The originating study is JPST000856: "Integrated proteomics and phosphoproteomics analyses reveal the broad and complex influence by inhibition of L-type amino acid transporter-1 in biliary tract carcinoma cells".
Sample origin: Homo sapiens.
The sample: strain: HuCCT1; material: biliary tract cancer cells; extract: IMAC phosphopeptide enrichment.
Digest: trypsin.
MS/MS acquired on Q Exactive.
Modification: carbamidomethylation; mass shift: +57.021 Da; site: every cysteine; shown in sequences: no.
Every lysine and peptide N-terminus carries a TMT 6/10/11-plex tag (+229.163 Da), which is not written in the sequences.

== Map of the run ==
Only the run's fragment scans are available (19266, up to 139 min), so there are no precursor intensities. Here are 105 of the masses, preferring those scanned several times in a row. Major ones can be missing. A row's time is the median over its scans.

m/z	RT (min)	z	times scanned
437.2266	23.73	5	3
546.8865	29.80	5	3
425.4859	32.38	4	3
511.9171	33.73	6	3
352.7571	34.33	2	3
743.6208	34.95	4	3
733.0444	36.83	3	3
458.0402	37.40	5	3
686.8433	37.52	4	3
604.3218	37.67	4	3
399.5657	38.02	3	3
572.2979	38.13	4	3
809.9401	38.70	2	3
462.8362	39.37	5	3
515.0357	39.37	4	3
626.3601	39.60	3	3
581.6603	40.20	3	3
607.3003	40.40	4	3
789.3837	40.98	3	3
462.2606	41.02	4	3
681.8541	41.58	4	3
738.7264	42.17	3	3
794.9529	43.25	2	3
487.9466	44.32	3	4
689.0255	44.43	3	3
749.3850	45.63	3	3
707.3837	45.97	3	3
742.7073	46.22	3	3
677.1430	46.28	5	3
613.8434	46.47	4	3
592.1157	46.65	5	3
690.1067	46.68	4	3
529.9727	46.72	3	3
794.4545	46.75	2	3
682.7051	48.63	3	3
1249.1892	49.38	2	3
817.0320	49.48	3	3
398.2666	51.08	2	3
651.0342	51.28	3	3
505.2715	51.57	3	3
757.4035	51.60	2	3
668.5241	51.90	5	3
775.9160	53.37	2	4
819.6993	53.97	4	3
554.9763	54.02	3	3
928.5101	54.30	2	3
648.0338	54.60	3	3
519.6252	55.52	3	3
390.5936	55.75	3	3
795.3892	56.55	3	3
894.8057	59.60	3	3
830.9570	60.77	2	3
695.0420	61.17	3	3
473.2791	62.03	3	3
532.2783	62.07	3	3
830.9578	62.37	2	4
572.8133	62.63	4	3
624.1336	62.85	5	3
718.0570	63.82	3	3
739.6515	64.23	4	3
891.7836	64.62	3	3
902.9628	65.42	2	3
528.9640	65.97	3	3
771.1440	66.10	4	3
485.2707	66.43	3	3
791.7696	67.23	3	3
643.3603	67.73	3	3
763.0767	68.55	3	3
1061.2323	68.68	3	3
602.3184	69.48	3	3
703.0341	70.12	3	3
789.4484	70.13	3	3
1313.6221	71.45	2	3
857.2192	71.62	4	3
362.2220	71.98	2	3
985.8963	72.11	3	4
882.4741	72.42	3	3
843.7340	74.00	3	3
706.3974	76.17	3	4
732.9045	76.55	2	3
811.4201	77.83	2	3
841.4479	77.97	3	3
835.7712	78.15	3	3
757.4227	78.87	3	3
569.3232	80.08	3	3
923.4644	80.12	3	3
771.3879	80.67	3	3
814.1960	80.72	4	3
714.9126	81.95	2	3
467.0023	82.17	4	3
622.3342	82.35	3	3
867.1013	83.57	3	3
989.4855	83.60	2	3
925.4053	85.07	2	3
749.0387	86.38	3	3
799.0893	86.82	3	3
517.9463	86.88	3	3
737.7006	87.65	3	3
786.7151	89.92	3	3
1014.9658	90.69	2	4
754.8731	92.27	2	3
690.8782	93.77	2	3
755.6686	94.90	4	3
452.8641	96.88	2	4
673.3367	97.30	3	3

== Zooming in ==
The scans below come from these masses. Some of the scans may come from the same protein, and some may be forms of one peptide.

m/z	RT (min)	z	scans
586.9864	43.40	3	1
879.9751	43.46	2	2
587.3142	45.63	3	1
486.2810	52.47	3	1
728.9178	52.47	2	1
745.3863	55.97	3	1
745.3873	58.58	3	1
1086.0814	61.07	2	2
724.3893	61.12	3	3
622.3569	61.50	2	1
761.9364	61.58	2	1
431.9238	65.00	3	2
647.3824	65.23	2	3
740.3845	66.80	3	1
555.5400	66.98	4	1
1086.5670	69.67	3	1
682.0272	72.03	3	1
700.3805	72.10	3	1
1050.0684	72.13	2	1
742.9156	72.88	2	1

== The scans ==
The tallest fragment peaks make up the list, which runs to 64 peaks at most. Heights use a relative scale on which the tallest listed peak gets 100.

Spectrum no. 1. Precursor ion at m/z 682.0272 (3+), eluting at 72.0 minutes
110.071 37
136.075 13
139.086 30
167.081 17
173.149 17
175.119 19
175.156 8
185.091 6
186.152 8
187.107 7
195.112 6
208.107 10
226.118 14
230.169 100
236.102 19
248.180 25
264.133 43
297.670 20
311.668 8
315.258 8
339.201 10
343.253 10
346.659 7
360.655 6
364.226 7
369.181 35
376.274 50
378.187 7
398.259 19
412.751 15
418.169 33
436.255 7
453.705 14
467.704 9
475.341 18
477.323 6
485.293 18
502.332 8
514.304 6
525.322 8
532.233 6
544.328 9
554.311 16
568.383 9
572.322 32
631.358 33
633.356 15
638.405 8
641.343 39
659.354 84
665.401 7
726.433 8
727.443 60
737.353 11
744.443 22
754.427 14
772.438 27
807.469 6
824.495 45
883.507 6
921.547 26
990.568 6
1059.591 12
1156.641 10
Matched peaks:
175.119,y1+
230.169,tag ion
339.201,int. PQL
364.226,y6++
398.259,b2+
412.751,y7++
436.255,int. PPQL
485.293,b3+
502.332,y4+
544.328,a4+
554.311,b4-H2O+
572.322,b4+
631.358,a5+
641.343,b5-H2O+
659.354,b5+
727.443,y6+
744.443,a6+
754.427,b6-H2O+
772.438,b6+
807.469,y7-NH3+
824.495,y7+
921.547,y8+
990.568,y9-H3PO4+
Call: PASSSLPSS[+79.9663]PPPQLLTR, probability 0.90; or PASSSLPS[+79.9663]SPPPQLLTR, probability 0.10
Localization is not certain.
Protein: Nuclear pore complex protein Nup88 (NUP88, Q99567)

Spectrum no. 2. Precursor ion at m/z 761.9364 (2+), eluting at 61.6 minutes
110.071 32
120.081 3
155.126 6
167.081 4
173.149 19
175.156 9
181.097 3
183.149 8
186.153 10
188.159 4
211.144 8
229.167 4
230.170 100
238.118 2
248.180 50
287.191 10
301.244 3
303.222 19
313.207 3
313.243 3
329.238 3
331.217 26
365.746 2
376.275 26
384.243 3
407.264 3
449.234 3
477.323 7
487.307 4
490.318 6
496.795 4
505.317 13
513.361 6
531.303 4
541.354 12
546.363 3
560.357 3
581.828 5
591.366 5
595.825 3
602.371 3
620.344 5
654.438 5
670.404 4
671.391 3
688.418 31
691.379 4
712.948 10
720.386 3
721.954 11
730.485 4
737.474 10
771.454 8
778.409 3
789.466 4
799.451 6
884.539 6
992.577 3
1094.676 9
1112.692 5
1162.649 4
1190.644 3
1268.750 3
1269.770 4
Matched peaks:
230.170,tag ion
303.222,a1+
331.217,b1+
376.275,y1+
477.323,y2+
513.361,a3+
541.354,b3+
591.366,y3+
654.438,b4+
670.404,y4-H2O+
671.391,y4-NH3+
688.418,y4+
712.948,precursor-H3PO4++
737.474,b5-H3PO4+
771.454,y5-H3PO4+
884.539,y6-H3PO4+
1094.676,y8-H3PO4+
Call: TPIIT[+79.9663]PNTK, probability 0.99
Protein: Anillin (ANLN, Q9NQW6)

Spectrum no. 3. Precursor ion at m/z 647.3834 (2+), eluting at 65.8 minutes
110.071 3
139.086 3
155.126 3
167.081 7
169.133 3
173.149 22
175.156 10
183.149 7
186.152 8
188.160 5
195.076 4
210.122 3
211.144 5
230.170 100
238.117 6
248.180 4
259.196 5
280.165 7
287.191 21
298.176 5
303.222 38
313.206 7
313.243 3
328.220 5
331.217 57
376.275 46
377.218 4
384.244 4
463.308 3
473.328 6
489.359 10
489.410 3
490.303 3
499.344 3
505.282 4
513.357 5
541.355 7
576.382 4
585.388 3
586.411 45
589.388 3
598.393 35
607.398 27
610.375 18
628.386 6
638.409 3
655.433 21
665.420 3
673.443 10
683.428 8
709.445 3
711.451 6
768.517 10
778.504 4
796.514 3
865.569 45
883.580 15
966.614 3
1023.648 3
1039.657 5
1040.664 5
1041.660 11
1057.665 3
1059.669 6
Matched peaks:
183.149,int. PI-CO
211.144,int. PI
230.170,tag ion
303.222,a1+
328.220,y4-H3PO4++
331.217,b1+
376.275,y1+
489.359,y2+
513.357,a3+
541.355,b3+
586.411,y3+
598.393,precursor-H3PO4++
610.375,b4-H3PO4+
655.433,y4-H3PO4+
768.517,y5-H3PO4+
865.569,y6-H3PO4+
Call: TPIS[+79.9663]PLK, probability 0.99
Protein: Anillin (ANLN, Q9NQW6) (or a close relative)

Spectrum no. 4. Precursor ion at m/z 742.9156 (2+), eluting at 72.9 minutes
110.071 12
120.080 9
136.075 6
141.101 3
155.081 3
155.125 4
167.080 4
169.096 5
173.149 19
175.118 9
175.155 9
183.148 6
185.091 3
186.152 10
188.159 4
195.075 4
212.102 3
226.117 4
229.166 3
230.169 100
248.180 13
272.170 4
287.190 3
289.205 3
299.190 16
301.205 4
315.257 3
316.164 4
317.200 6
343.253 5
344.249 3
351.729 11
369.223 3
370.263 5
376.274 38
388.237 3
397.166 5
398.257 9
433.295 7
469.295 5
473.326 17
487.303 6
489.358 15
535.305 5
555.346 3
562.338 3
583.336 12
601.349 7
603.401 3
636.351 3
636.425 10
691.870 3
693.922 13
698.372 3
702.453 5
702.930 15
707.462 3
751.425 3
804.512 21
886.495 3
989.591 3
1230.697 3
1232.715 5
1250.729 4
Matched peaks:
120.080,immonium F
230.169,tag ion
316.164,int. PAF
376.274,y1+
397.166,b1+
398.257,b2-H3PO4+
469.295,b3-H3PO4+
489.358,y2+
583.336,b4-H3PO4+
636.425,y3+
693.922,precursor-H3PO4++
707.462,y4+
751.425,b6-H3PO4+
804.512,y5+
989.591,y7+
Call: S[+79.9663]VANPAFLK, probability 0.99
Protein: Nuclear pore complex protein Nup88 (NUP88, Q99567)

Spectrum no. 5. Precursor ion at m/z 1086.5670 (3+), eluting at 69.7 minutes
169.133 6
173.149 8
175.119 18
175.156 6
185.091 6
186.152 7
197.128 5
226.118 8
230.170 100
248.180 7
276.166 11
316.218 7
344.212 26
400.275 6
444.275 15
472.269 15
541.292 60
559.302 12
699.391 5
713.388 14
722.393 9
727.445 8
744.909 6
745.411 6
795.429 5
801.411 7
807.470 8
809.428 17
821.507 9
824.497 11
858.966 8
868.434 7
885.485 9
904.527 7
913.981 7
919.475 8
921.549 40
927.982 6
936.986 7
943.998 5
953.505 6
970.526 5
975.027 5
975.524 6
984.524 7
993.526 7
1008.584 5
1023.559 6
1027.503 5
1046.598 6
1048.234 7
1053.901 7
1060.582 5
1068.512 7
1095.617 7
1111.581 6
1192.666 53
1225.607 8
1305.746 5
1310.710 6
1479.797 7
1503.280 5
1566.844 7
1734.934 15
Relative to scan 1, this peptide measures about 1213.62 Da heavier. Shared peaks include that scan's y1+, y6+, y7+ and y8+.
Matched peaks:
175.119,y1+
185.091,int. PS
226.118,int. PQ
230.170,tag ion
276.166,y2+
316.218,a1+
344.212,b1+
444.275,a2+
472.269,b2+
541.292,b3-H3PO4+
713.388,b9-H3PO4++
727.445,y6+
807.470,y7-NH3+
824.497,y7+
858.966,y17-H2O++
868.434,b6-H3PO4+
885.485,int. PTEAEK
904.527,y8-NH3+
921.549,y8+
927.982,b14-H3PO4++
984.524,b15-H3PO4++
1008.584,y9+
1046.598,y18++
1053.901,precursor-H3PO4+++
1068.512,b8-H3PO4+
1095.617,y10+
1192.666,y11+
1305.746,y12+
1566.844,y15+
1734.934,y17+
Call: NQS[+79.9663]PTEAEKPASSSLPSSPPPQLLTR, probability 0.55; or NQSPT[+79.9663]EAEKPASSSLPSSPPPQLLTR, probability 0.45
Localization is not certain.
Protein: Nuclear pore complex protein Nup88 (NUP88, Q99567)

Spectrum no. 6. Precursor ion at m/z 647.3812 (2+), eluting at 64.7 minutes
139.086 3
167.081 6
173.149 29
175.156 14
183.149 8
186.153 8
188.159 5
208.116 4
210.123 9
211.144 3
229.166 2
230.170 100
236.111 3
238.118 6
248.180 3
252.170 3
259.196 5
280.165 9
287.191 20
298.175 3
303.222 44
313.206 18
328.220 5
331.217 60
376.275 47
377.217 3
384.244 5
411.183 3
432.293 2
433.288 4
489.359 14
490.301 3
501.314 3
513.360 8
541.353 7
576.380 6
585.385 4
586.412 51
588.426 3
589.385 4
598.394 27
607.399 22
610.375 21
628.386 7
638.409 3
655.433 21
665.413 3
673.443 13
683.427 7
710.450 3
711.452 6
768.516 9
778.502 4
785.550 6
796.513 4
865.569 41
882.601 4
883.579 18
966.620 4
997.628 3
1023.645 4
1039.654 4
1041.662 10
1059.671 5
The same precursor as scan 3. The peaks in common include that scan's b1+, b3+, y1+, y2+ and y3+.
Matched peaks:
183.149,int. PI-CO
211.144,int. PI
230.170,tag ion
303.222,a1+
328.220,y4-H3PO4++
331.217,b1+
376.275,y1+
433.288,y6-H3PO4++
489.359,y2+
513.360,a3+
541.353,b3+
586.412,y3+
598.394,precursor-H3PO4++
610.375,b4-H3PO4+
655.433,y4-H3PO4+
768.516,y5-H3PO4+
865.569,y6-H3PO4+
Call: TPIS[+79.9663]PLK, probability 0.95
Protein: Anillin (ANLN, Q9NQW6) (or a close relative)

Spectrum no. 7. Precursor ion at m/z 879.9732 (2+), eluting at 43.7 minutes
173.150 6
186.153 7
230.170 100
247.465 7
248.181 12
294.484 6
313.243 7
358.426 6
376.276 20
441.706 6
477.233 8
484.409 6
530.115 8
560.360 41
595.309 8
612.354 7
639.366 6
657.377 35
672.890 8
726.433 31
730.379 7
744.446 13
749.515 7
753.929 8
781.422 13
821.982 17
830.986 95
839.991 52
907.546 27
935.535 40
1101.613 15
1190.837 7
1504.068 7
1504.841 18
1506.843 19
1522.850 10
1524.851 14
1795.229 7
Matched peaks:
230.170,tag ion
376.276,y1+
477.233,b2+
560.360,y3+
672.890,y8-H3PO4++
726.433,y5-H3PO4+
830.986,precursor-H3PO4++
907.546,a4+
935.535,b4+
1101.613,b6-H3PO4+
Call: SCTKPS[+79.9663]PSK, probability 0.90; or SCT[+79.9663]KPSPSK, probability 0.10
Localization is not certain.
Protein: Anillin (ANLN, Q9NQW6)

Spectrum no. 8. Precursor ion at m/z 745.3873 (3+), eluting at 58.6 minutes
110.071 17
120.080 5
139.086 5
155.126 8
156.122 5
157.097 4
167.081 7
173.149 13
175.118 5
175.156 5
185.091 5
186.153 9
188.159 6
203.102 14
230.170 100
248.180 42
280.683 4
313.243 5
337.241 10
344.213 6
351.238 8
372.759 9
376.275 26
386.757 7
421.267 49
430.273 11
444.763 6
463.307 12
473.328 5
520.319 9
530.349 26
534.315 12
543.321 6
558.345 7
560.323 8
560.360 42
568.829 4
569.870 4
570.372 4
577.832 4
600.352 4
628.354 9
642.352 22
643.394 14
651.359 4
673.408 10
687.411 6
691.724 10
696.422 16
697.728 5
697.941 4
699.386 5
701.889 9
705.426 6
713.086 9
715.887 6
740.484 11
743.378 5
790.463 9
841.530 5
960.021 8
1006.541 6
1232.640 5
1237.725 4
Matched peaks:
120.080,immonium F
230.170,tag ion
280.683,y3++
344.213,b1+
351.238,b2++
376.275,y1+
386.757,b3++
421.267,b4-H3PO4++
463.307,y2+
560.360,y3+
643.394,y4-CH4SO+
790.463,y5-CH4SO+
841.530,b4-H3PO4+
1006.541,y7-CH4SO+
Call: NKAS[+79.9663]PQSEFM[+15.9949]PSK, probability 0.95
Protein: Anillin (ANLN, Q9NQW6)

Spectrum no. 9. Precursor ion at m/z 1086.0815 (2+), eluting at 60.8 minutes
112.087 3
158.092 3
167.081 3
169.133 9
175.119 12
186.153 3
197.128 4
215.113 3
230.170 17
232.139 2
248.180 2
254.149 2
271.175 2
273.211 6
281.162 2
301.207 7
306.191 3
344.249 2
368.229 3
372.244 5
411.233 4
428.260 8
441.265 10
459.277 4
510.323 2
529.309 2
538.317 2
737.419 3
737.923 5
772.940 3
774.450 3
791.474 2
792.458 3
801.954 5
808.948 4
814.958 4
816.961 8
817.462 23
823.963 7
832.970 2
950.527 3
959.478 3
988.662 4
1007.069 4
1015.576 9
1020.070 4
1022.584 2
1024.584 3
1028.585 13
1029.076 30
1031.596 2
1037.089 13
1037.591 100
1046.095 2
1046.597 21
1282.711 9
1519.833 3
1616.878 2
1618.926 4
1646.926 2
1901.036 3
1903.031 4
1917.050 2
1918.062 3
Matched peaks:
112.087,immonium R-NH3
158.092,y1-NH3+
175.119,y1+
215.113,y2-NH3+
230.170,tag ion
232.139,y2+
254.149,int. PVG
273.211,a1+
301.207,b1+
344.249,a2+
372.244,b2+
411.233,y4-NH3+
428.260,y4+
441.265,b3-H3PO4+
529.309,y5+
538.317,b4-H3PO4+
737.419,b13-H3PO4++
737.923,b13-H3PO4++ 13C
772.940,b14-H3PO4++
791.474,b6-H3PO4+
816.961,y16++
1037.089,precursor-H3PO4++
1282.711,y13+
Call: AAS[+79.9663]PPRPLLSNASATPVGR, probability 0.98
Protein: Anillin (ANLN, Q9NQW6)

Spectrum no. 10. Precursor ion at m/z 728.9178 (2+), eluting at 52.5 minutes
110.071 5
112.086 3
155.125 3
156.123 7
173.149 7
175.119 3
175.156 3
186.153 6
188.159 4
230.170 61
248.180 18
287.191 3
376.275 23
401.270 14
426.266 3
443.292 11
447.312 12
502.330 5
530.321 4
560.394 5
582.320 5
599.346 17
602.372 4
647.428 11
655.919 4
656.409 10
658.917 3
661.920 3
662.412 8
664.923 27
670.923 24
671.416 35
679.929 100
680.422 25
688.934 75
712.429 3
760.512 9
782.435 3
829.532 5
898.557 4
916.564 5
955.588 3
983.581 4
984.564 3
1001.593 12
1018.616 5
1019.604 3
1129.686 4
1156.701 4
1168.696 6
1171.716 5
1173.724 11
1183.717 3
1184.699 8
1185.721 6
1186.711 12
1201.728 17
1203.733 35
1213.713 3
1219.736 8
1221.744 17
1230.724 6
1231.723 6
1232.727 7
Matched peaks:
112.086,immonium R-NH3
230.170,tag ion
287.191,b1+
376.275,y1+
426.266,b2-NH3+
443.292,b2+
447.312,y2+
502.330,a3+
530.321,b3+
560.394,y3+
599.346,b4-H3PO4+
647.428,y4+
679.929,precursor-H3PO4++
712.429,b5-H3PO4+
760.512,y5+
829.532,y6-H3PO4+
916.564,y7-H3PO4+
983.581,b8-H3PO4+
Call: GRSS[+79.9663]LSLAK, probability 0.98
Protein: Rho guanine nucleotide exchange factor 2 (ARHGEF2, Q92974)

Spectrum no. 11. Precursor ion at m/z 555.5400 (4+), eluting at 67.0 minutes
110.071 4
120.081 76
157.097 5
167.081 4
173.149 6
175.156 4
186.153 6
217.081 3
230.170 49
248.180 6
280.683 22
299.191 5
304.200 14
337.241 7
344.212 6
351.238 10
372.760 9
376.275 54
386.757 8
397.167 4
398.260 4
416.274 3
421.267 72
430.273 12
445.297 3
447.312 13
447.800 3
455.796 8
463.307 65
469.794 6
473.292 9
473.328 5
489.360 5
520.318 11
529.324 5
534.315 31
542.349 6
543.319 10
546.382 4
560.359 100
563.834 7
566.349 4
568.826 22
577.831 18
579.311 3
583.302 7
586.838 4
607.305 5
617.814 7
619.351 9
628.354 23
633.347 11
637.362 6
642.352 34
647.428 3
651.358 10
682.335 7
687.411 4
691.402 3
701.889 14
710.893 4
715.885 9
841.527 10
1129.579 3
Compared with scan 8, the neutral mass is about 15.01 Da lighter. Recurring here: that scan's b1+, b2++, b3++, y1+, y2+, y3+ and y3++.
Matched peaks:
120.081,immonium F
230.170,tag ion
280.683,y3++
344.212,b1+
351.238,b2++
376.275,y1+
386.757,b3++
421.267,b4-H2O++
430.273,b4++
445.297,y2-H2O+
463.307,y2+
469.794,b5-H2O++
534.315,b6-H2O++
542.349,y3-H2O+
543.319,b6++
560.359,y3+
577.831,b7-H3PO4++
617.814,b7-H2O++
642.352,b8-H3PO4++
682.335,b8-H2O++
691.402,y4+
715.885,b9-H3PO4++
841.527,b4-H2O+
Call: NKASPQ[+0.9840]S[+79.9663]EFMPSK, probability 0.80; or NKAS[+79.9663]PQSEFMPSK as its M+1 isotope, probability 0.10
Protein: Anillin (ANLN, Q9NQW6)

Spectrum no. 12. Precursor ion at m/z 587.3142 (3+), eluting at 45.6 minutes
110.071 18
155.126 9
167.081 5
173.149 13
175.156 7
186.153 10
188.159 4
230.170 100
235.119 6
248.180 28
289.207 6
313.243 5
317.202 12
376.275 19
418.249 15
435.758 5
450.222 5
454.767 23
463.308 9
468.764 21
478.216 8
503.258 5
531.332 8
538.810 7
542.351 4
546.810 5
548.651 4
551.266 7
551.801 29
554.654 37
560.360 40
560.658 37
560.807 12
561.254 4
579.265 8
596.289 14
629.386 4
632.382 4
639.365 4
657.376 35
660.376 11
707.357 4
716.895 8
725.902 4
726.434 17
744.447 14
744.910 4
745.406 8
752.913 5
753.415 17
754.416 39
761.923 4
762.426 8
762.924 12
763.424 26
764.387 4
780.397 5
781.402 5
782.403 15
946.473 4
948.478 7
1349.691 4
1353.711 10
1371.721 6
Matched peaks:
230.170,tag ion
289.207,a1+
317.202,b1+
376.275,y1+
463.308,y2+
542.351,y3-H2O+
560.360,y3+
629.386,y4-H2O+
726.434,y5-H2O+
744.447,y5+
Call: SCT[+79.9663]KPSPSK as its M+1 isotope, probability 0.40; or SCTKPS[+79.9663]PSK as its M+1 isotope, probability 0.25
Localization is not certain.
Protein: Anillin (ANLN, Q9NQW6), if the peptide is right

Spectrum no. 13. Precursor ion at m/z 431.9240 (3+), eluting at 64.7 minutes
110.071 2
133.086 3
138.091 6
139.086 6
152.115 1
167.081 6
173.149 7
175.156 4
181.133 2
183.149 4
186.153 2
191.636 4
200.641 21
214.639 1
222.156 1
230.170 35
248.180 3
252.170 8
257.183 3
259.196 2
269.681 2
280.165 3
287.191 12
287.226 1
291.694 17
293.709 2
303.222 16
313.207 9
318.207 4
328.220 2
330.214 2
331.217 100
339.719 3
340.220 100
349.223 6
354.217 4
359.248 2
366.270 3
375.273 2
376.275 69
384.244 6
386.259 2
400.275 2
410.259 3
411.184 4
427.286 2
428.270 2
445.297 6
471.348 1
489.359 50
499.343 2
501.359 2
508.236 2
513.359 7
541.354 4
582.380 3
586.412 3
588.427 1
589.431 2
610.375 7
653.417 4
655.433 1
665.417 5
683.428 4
The same neutral mass as scan 3, in a different charge state. Shared peaks include that scan's b1+, b3+, y1+, y2+ and y3+.
Matched peaks:
230.170,tag ion
293.709,y3++
303.222,a1+
328.220,y4-H3PO4++
331.217,b1+
359.248,y1-NH3+
376.275,y1+
400.275,a2+
410.259,b2-H2O+
428.270,b2+
471.348,y2-H2O+
489.359,y2+
513.359,a3+
541.354,b3+
586.412,y3+
610.375,b4-H3PO4+
655.433,y4-H3PO4+
Call: TPIS[+79.9663]PLK, probability 0.95
Protein: Anillin (ANLN, Q9NQW6) (or a close relative)

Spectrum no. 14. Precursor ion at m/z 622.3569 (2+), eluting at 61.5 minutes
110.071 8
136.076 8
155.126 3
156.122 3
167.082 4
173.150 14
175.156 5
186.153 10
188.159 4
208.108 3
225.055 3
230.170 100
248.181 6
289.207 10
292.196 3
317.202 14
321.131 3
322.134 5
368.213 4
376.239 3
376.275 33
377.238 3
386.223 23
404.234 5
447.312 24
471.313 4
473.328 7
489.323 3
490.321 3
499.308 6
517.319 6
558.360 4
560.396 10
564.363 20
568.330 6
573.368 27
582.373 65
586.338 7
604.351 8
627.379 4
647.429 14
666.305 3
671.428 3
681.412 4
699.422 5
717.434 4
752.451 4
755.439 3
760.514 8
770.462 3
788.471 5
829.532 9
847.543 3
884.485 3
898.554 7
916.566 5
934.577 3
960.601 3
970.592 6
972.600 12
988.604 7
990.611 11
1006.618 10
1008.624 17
Compared with scan 10, this peptide measures about 213.12 Da lighter. Recurring here: scan 10's y1+, y2+, y3+, y4+ and y5+. Moved by the same mass: that scan's b3+ to 317.202 (b1+ here).
Matched peaks:
230.170,tag ion
289.207,a1+
317.202,b1+
376.275,y1+
386.223,b2-H3PO4+
447.312,y2+
499.308,b3-H3PO4+
560.396,y3+
573.368,precursor-H3PO4++
586.338,b4-H3PO4+
647.429,y4+
666.305,b4-H2O+
699.422,b5-H3PO4+
760.514,y5+
770.462,b6-H3PO4+
829.532,y6-H3PO4+
Call: SS[+79.9663]LSLAK, probability 0.90; or SSLS[+79.9663]LAK, probability 0.05
Localization is not certain.
Protein: Rho guanine nucleotide exchange factor 2 (ARHGEF2, Q92974)

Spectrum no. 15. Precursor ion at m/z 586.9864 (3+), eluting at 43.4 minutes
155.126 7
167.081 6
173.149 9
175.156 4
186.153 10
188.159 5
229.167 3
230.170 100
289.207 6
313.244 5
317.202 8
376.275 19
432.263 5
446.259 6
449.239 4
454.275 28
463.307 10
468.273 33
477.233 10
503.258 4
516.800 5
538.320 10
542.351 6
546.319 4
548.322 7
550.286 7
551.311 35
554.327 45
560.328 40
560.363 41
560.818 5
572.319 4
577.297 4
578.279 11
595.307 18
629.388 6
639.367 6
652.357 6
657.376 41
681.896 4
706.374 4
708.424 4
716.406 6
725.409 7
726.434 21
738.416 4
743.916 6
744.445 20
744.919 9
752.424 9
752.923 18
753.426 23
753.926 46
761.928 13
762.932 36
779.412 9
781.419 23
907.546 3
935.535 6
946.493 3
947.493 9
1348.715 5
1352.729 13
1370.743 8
Same neutral mass as scan 7, in a different charge state and at about the same time. Recurring here: that scan's b2+, b4+, y1+ and y3+.
Matched peaks:
230.170,tag ion
289.207,a1+
317.202,b1+
376.275,y1+
449.239,a2+
463.307,y2+
468.273,b4++
477.233,b2+
516.800,b5++
542.351,y3-H2O+
550.286,a3+
551.311,b6-H3PO4++
554.327,precursor-H3PO4+++
560.363,y3+
578.279,b3+
629.388,y4-H3PO4+
726.434,y5-H3PO4+
907.546,a4+
935.535,b4+
Call: SCTKPS[+79.9663]PSK, probability 0.99
Protein: Anillin (ANLN, Q9NQW6)

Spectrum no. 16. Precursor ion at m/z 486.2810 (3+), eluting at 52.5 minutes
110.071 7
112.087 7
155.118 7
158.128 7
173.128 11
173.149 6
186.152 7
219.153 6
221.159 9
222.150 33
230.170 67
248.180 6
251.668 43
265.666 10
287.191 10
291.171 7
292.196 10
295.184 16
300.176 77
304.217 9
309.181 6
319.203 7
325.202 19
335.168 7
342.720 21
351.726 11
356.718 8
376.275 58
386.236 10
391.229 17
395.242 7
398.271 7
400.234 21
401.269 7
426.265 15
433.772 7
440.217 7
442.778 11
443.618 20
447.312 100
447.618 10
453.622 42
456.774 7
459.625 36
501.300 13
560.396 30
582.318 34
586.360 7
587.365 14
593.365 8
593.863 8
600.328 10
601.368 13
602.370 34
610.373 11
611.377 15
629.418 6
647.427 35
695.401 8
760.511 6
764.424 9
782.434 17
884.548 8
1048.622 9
Same neutral mass as scan 10, at another charge and at about the same time. Recurring here: that scan's b1+, y1+, y2+, y3+, y4+ and y5+.
Matched peaks:
112.087,immonium R-NH3
222.150,b2++
230.170,tag ion
265.666,b3++
287.191,b1+
300.176,b4-H3PO4++
356.718,b5-H3PO4++
376.275,y1+
400.234,b6-H3PO4++
426.265,b2-NH3+
440.217,b6-H2O++
447.312,y2+
453.622,precursor-H3PO4+++
456.774,b7-H3PO4++
560.396,y3+
629.418,y4-H2O+
647.427,y4+
760.511,y5+
Call: GRSS[+79.9663]LSLAK, probability 0.90; or GRS[+79.9663]SLSLAK, probability 0.10
Localization is not certain.
Protein: Rho guanine nucleotide exchange factor 2 (ARHGEF2, Q92974)

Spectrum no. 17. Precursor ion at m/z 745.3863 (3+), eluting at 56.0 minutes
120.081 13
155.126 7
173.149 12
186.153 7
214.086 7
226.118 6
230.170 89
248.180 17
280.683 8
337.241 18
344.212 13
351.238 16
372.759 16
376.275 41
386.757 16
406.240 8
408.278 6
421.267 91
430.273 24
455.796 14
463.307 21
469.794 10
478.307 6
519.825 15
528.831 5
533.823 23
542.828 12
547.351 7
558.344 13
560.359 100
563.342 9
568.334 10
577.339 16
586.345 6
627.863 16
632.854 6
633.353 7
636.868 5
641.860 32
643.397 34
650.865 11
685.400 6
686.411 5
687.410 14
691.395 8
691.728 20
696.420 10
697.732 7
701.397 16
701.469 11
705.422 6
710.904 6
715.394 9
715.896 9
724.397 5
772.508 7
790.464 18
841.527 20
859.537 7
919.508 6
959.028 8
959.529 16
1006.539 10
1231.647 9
Same precursor as scan 8, but 3 min earlier. Recurring here: scan 8's b1+, b2++, b3++, y1+, y2+, y3+ and y3++.
Matched peaks:
120.081,immonium F
226.118,int. PQ
230.170,tag ion
280.683,y3++
344.212,b1+
351.238,b2++
376.275,y1+
386.757,b3++
421.267,b4-H3PO4++
463.307,y2+
469.794,b5-H3PO4++
533.823,b6-H3PO4++
560.359,y3+
577.339,b7-H3PO4++
641.860,b8-H3PO4++
643.397,y4-CH4SO+
701.469,b2+
715.394,b9-H3PO4++
715.896,b9-H3PO4++ 13C
772.508,b3+
790.464,y5-CH4SO+
841.527,b4-H3PO4+
919.508,y6-CH4SO+
1006.539,y7-CH4SO+
1231.647,y9-CH4SO+
Call: NKAS[+79.9663]PQSEFM[+15.9949]PSK, probability 0.90; or NKASPQS[+79.9663]EFM[+15.9949]PSK, probability 0.10
Localization is not certain.
Protein: Anillin (ANLN, Q9NQW6)

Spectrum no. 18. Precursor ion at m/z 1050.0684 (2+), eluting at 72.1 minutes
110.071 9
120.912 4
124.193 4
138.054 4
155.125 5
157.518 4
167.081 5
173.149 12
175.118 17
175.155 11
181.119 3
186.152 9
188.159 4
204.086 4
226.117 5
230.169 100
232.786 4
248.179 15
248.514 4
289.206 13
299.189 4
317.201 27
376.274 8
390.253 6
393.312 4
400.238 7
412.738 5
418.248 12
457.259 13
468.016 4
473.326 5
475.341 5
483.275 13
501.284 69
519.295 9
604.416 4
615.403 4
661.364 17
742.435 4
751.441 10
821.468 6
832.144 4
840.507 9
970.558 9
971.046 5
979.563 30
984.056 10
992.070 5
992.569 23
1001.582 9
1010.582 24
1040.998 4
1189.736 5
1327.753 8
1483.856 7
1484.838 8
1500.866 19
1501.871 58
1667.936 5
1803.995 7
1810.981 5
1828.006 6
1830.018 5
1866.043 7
Matched peaks:
175.118,y1+
230.169,tag ion
289.206,a1+
317.201,b1+
390.253,a2+
400.238,b2-H2O+
418.248,b2+
501.284,b3-H3PO4+
661.364,y5+
1500.866,y12+
Call: STT[+79.9663]PGGTGIKPFLER, probability 0.85
Protein: Anillin (ANLN, Q9NQW6)

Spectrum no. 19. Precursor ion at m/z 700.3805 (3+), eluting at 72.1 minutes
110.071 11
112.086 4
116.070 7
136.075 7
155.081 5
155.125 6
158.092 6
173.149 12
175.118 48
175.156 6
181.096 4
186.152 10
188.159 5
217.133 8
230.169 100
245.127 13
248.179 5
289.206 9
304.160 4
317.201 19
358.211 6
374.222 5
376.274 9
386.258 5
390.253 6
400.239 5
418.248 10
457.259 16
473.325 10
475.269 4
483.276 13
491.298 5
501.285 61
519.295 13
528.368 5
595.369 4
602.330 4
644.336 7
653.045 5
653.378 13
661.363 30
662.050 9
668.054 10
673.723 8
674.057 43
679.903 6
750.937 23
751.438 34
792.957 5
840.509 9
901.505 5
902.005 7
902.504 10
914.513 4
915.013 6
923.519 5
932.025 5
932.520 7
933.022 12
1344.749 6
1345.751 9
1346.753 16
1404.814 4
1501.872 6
Same neutral mass as scan 18, at another charge and at about the same time. Shared peaks include that scan's b1+, b2+, y1+ and y5+.
Matched peaks:
112.086,immonium R-NH3
158.092,y1-NH3+
175.118,y1+
230.169,tag ion
289.206,a1+
304.160,y2+
317.201,b1+
358.211,int. PFL
390.253,a2+
400.239,b2-H2O+
418.248,b2+
501.285,b3-H3PO4+
528.368,int. GIK
644.336,y5-NH3+
661.363,y5+
750.937,y12++
751.438,y12++ 13C
792.957,b12-H3PO4++
Call: STT[+79.9663]PGGTGIKPFLER, probability 0.65; or STTPGGT[+79.9663]GIKPFLER, probability 0.30
Localization is not certain.
Protein: Anillin (ANLN, Q9NQW6)

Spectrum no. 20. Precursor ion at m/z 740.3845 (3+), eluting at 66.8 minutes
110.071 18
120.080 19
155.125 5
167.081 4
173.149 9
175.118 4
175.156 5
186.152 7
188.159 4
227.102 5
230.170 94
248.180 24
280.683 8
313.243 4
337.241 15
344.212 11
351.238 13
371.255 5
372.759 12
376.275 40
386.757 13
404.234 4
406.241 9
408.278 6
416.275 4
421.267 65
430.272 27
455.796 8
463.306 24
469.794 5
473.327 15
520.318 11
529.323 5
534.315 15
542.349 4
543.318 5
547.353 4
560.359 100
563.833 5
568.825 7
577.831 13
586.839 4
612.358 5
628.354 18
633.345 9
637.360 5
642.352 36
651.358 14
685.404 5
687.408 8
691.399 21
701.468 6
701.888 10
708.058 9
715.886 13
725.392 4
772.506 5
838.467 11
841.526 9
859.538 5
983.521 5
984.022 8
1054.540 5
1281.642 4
Compared with scan 17, the neutral mass is about 15.01 Da lighter. Shared peaks include that scan's b2+, b2++, b3+, b3++, y1+, y2+, y3+ and y3++.
Matched peaks:
120.080,immonium F
227.102,int. PQ[+0.9840]
230.170,tag ion
280.683,y3++
344.212,b1+
351.238,b2++
376.275,y1+
386.757,b3++
421.267,b4-H2O++
430.272,b4++
463.306,y2+
469.794,b5-H2O++
534.315,b6-H2O++
542.349,y3-H2O+
543.318,b6++
560.359,y3+
577.831,b7-H3PO4++
642.352,b8-H3PO4++
691.399,y4+
701.468,b2+
715.886,b9-H3PO4++
772.506,b3+
838.467,y5+
841.526,b4-H2O+
859.538,b4+
Call: NKASPQ[+0.9840]S[+79.9663]EFMPSK, probability 0.85
Protein: Anillin (ANLN, Q9NQW6)

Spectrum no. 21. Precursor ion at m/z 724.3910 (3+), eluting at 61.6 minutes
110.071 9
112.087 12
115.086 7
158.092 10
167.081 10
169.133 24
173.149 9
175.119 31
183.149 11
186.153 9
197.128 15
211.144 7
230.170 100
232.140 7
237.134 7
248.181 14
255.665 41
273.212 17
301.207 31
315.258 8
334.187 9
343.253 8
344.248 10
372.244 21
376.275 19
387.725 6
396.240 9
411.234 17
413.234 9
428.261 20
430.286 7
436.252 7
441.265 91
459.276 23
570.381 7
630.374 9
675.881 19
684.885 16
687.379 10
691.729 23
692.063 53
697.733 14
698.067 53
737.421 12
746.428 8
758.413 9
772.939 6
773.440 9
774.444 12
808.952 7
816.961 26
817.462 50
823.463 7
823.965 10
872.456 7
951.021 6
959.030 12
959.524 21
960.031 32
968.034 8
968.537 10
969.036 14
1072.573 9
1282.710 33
Same neutral mass as scan 9, at another charge. Recurring here: scan 9's b1+, b2+, y1+, y2+, y4+, y13+ and y16++.
Matched peaks:
112.087,immonium R-NH3
158.092,y1-NH3+
175.119,y1+
230.170,tag ion
232.140,y2+
273.212,a1+
301.207,b1+
344.248,a2+
372.244,b2+
396.240,b6-H3PO4++
411.234,y4-NH3+
428.261,y4+
441.265,b3-H3PO4+
687.379,y7+
691.729,precursor-H3PO4+++
692.063,precursor-H3PO4+++ 13C
737.421,b13-H3PO4++
758.413,y8+
772.939,b14-H3PO4++
773.440,b14-H3PO4++ 13C
816.961,y16++
817.462,y16++ 13C
823.463,b15-H3PO4++
823.965,b15-H3PO4++ 13C
872.456,y9+
1072.573,y11+
1282.710,y13+
Call: AAS[+79.9663]PPRPLLSNASATPVGR, probability 0.99
Protein: Anillin (ANLN, Q9NQW6)

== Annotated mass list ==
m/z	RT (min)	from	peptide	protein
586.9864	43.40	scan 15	SCTKPS[+79.9663]PSK	ANLN
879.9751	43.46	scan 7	SCTKPS[+79.9663]PSK (site uncertain)	ANLN
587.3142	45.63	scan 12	SCT[+79.9663]KPSPSK as its M+1 isotope (only a guess)	ANLN, if the peptide is right
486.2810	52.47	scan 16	GRSS[+79.9663]LSLAK (site uncertain)	ARHGEF2
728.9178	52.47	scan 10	GRSS[+79.9663]LSLAK	ARHGEF2
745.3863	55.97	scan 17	NKAS[+79.9663]PQSEFM[+15.9949]PSK (site uncertain)	ANLN
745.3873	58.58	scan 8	NKAS[+79.9663]PQSEFM[+15.9949]PSK	ANLN
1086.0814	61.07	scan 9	AAS[+79.9663]PPRPLLSNASATPVGR	ANLN
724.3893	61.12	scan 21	AAS[+79.9663]PPRPLLSNASATPVGR	ANLN
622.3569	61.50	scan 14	SS[+79.9663]LSLAK (site uncertain)	ARHGEF2
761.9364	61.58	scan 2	TPIIT[+79.9663]PNTK	ANLN
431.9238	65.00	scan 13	TPIS[+79.9663]PLK	ANLN (or a close relative)
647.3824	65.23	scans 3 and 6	TPIS[+79.9663]PLK	ANLN (or a close relative)
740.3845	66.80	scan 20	NKASPQ[+0.9840]S[+79.9663]EFMPSK	ANLN
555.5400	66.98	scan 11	NKASPQ[+0.9840]S[+79.9663]EFMPSK (modification uncertain)	ANLN
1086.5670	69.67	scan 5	NQS[+79.9663]PTEAEKPASSSLPSSPPPQLLTR (site uncertain)	NUP88
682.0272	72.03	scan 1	PASSSLPSS[+79.9663]PPPQLLTR (site uncertain)	NUP88
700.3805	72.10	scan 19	STT[+79.9663]PGGTGIKPFLER (site uncertain)	ANLN
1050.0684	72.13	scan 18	STT[+79.9663]PGGTGIKPFLER	ANLN
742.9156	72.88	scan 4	S[+79.9663]VANPAFLK	NUP88

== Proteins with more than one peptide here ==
- Scans 1, 4 and 5: 3 peptides of Nuclear pore complex protein Nup88 (NUP88, Q99567). These scans cover residues 33-58 and 540-548 of its 741 residues.
- Scans 2, 3, 6, 7, 8, 9, 11, 13, 15, 17, 18, 19, 20 and 21: 6 peptides of Anillin (ANLN, Q9NQW6). These scans cover residues 60-68, 180-198, 320-326, 362-376, 397-405 and 789-801 of its 1124 residues. 1 of the peptides could also come from a close relative. Scan 12 may belong here too.
- Scans 10, 14 and 16: 2 peptides of Rho guanine nucleotide exchange factor 2 (ARHGEF2, Q92974). These scans cover residues 140-148 of its 986 residues.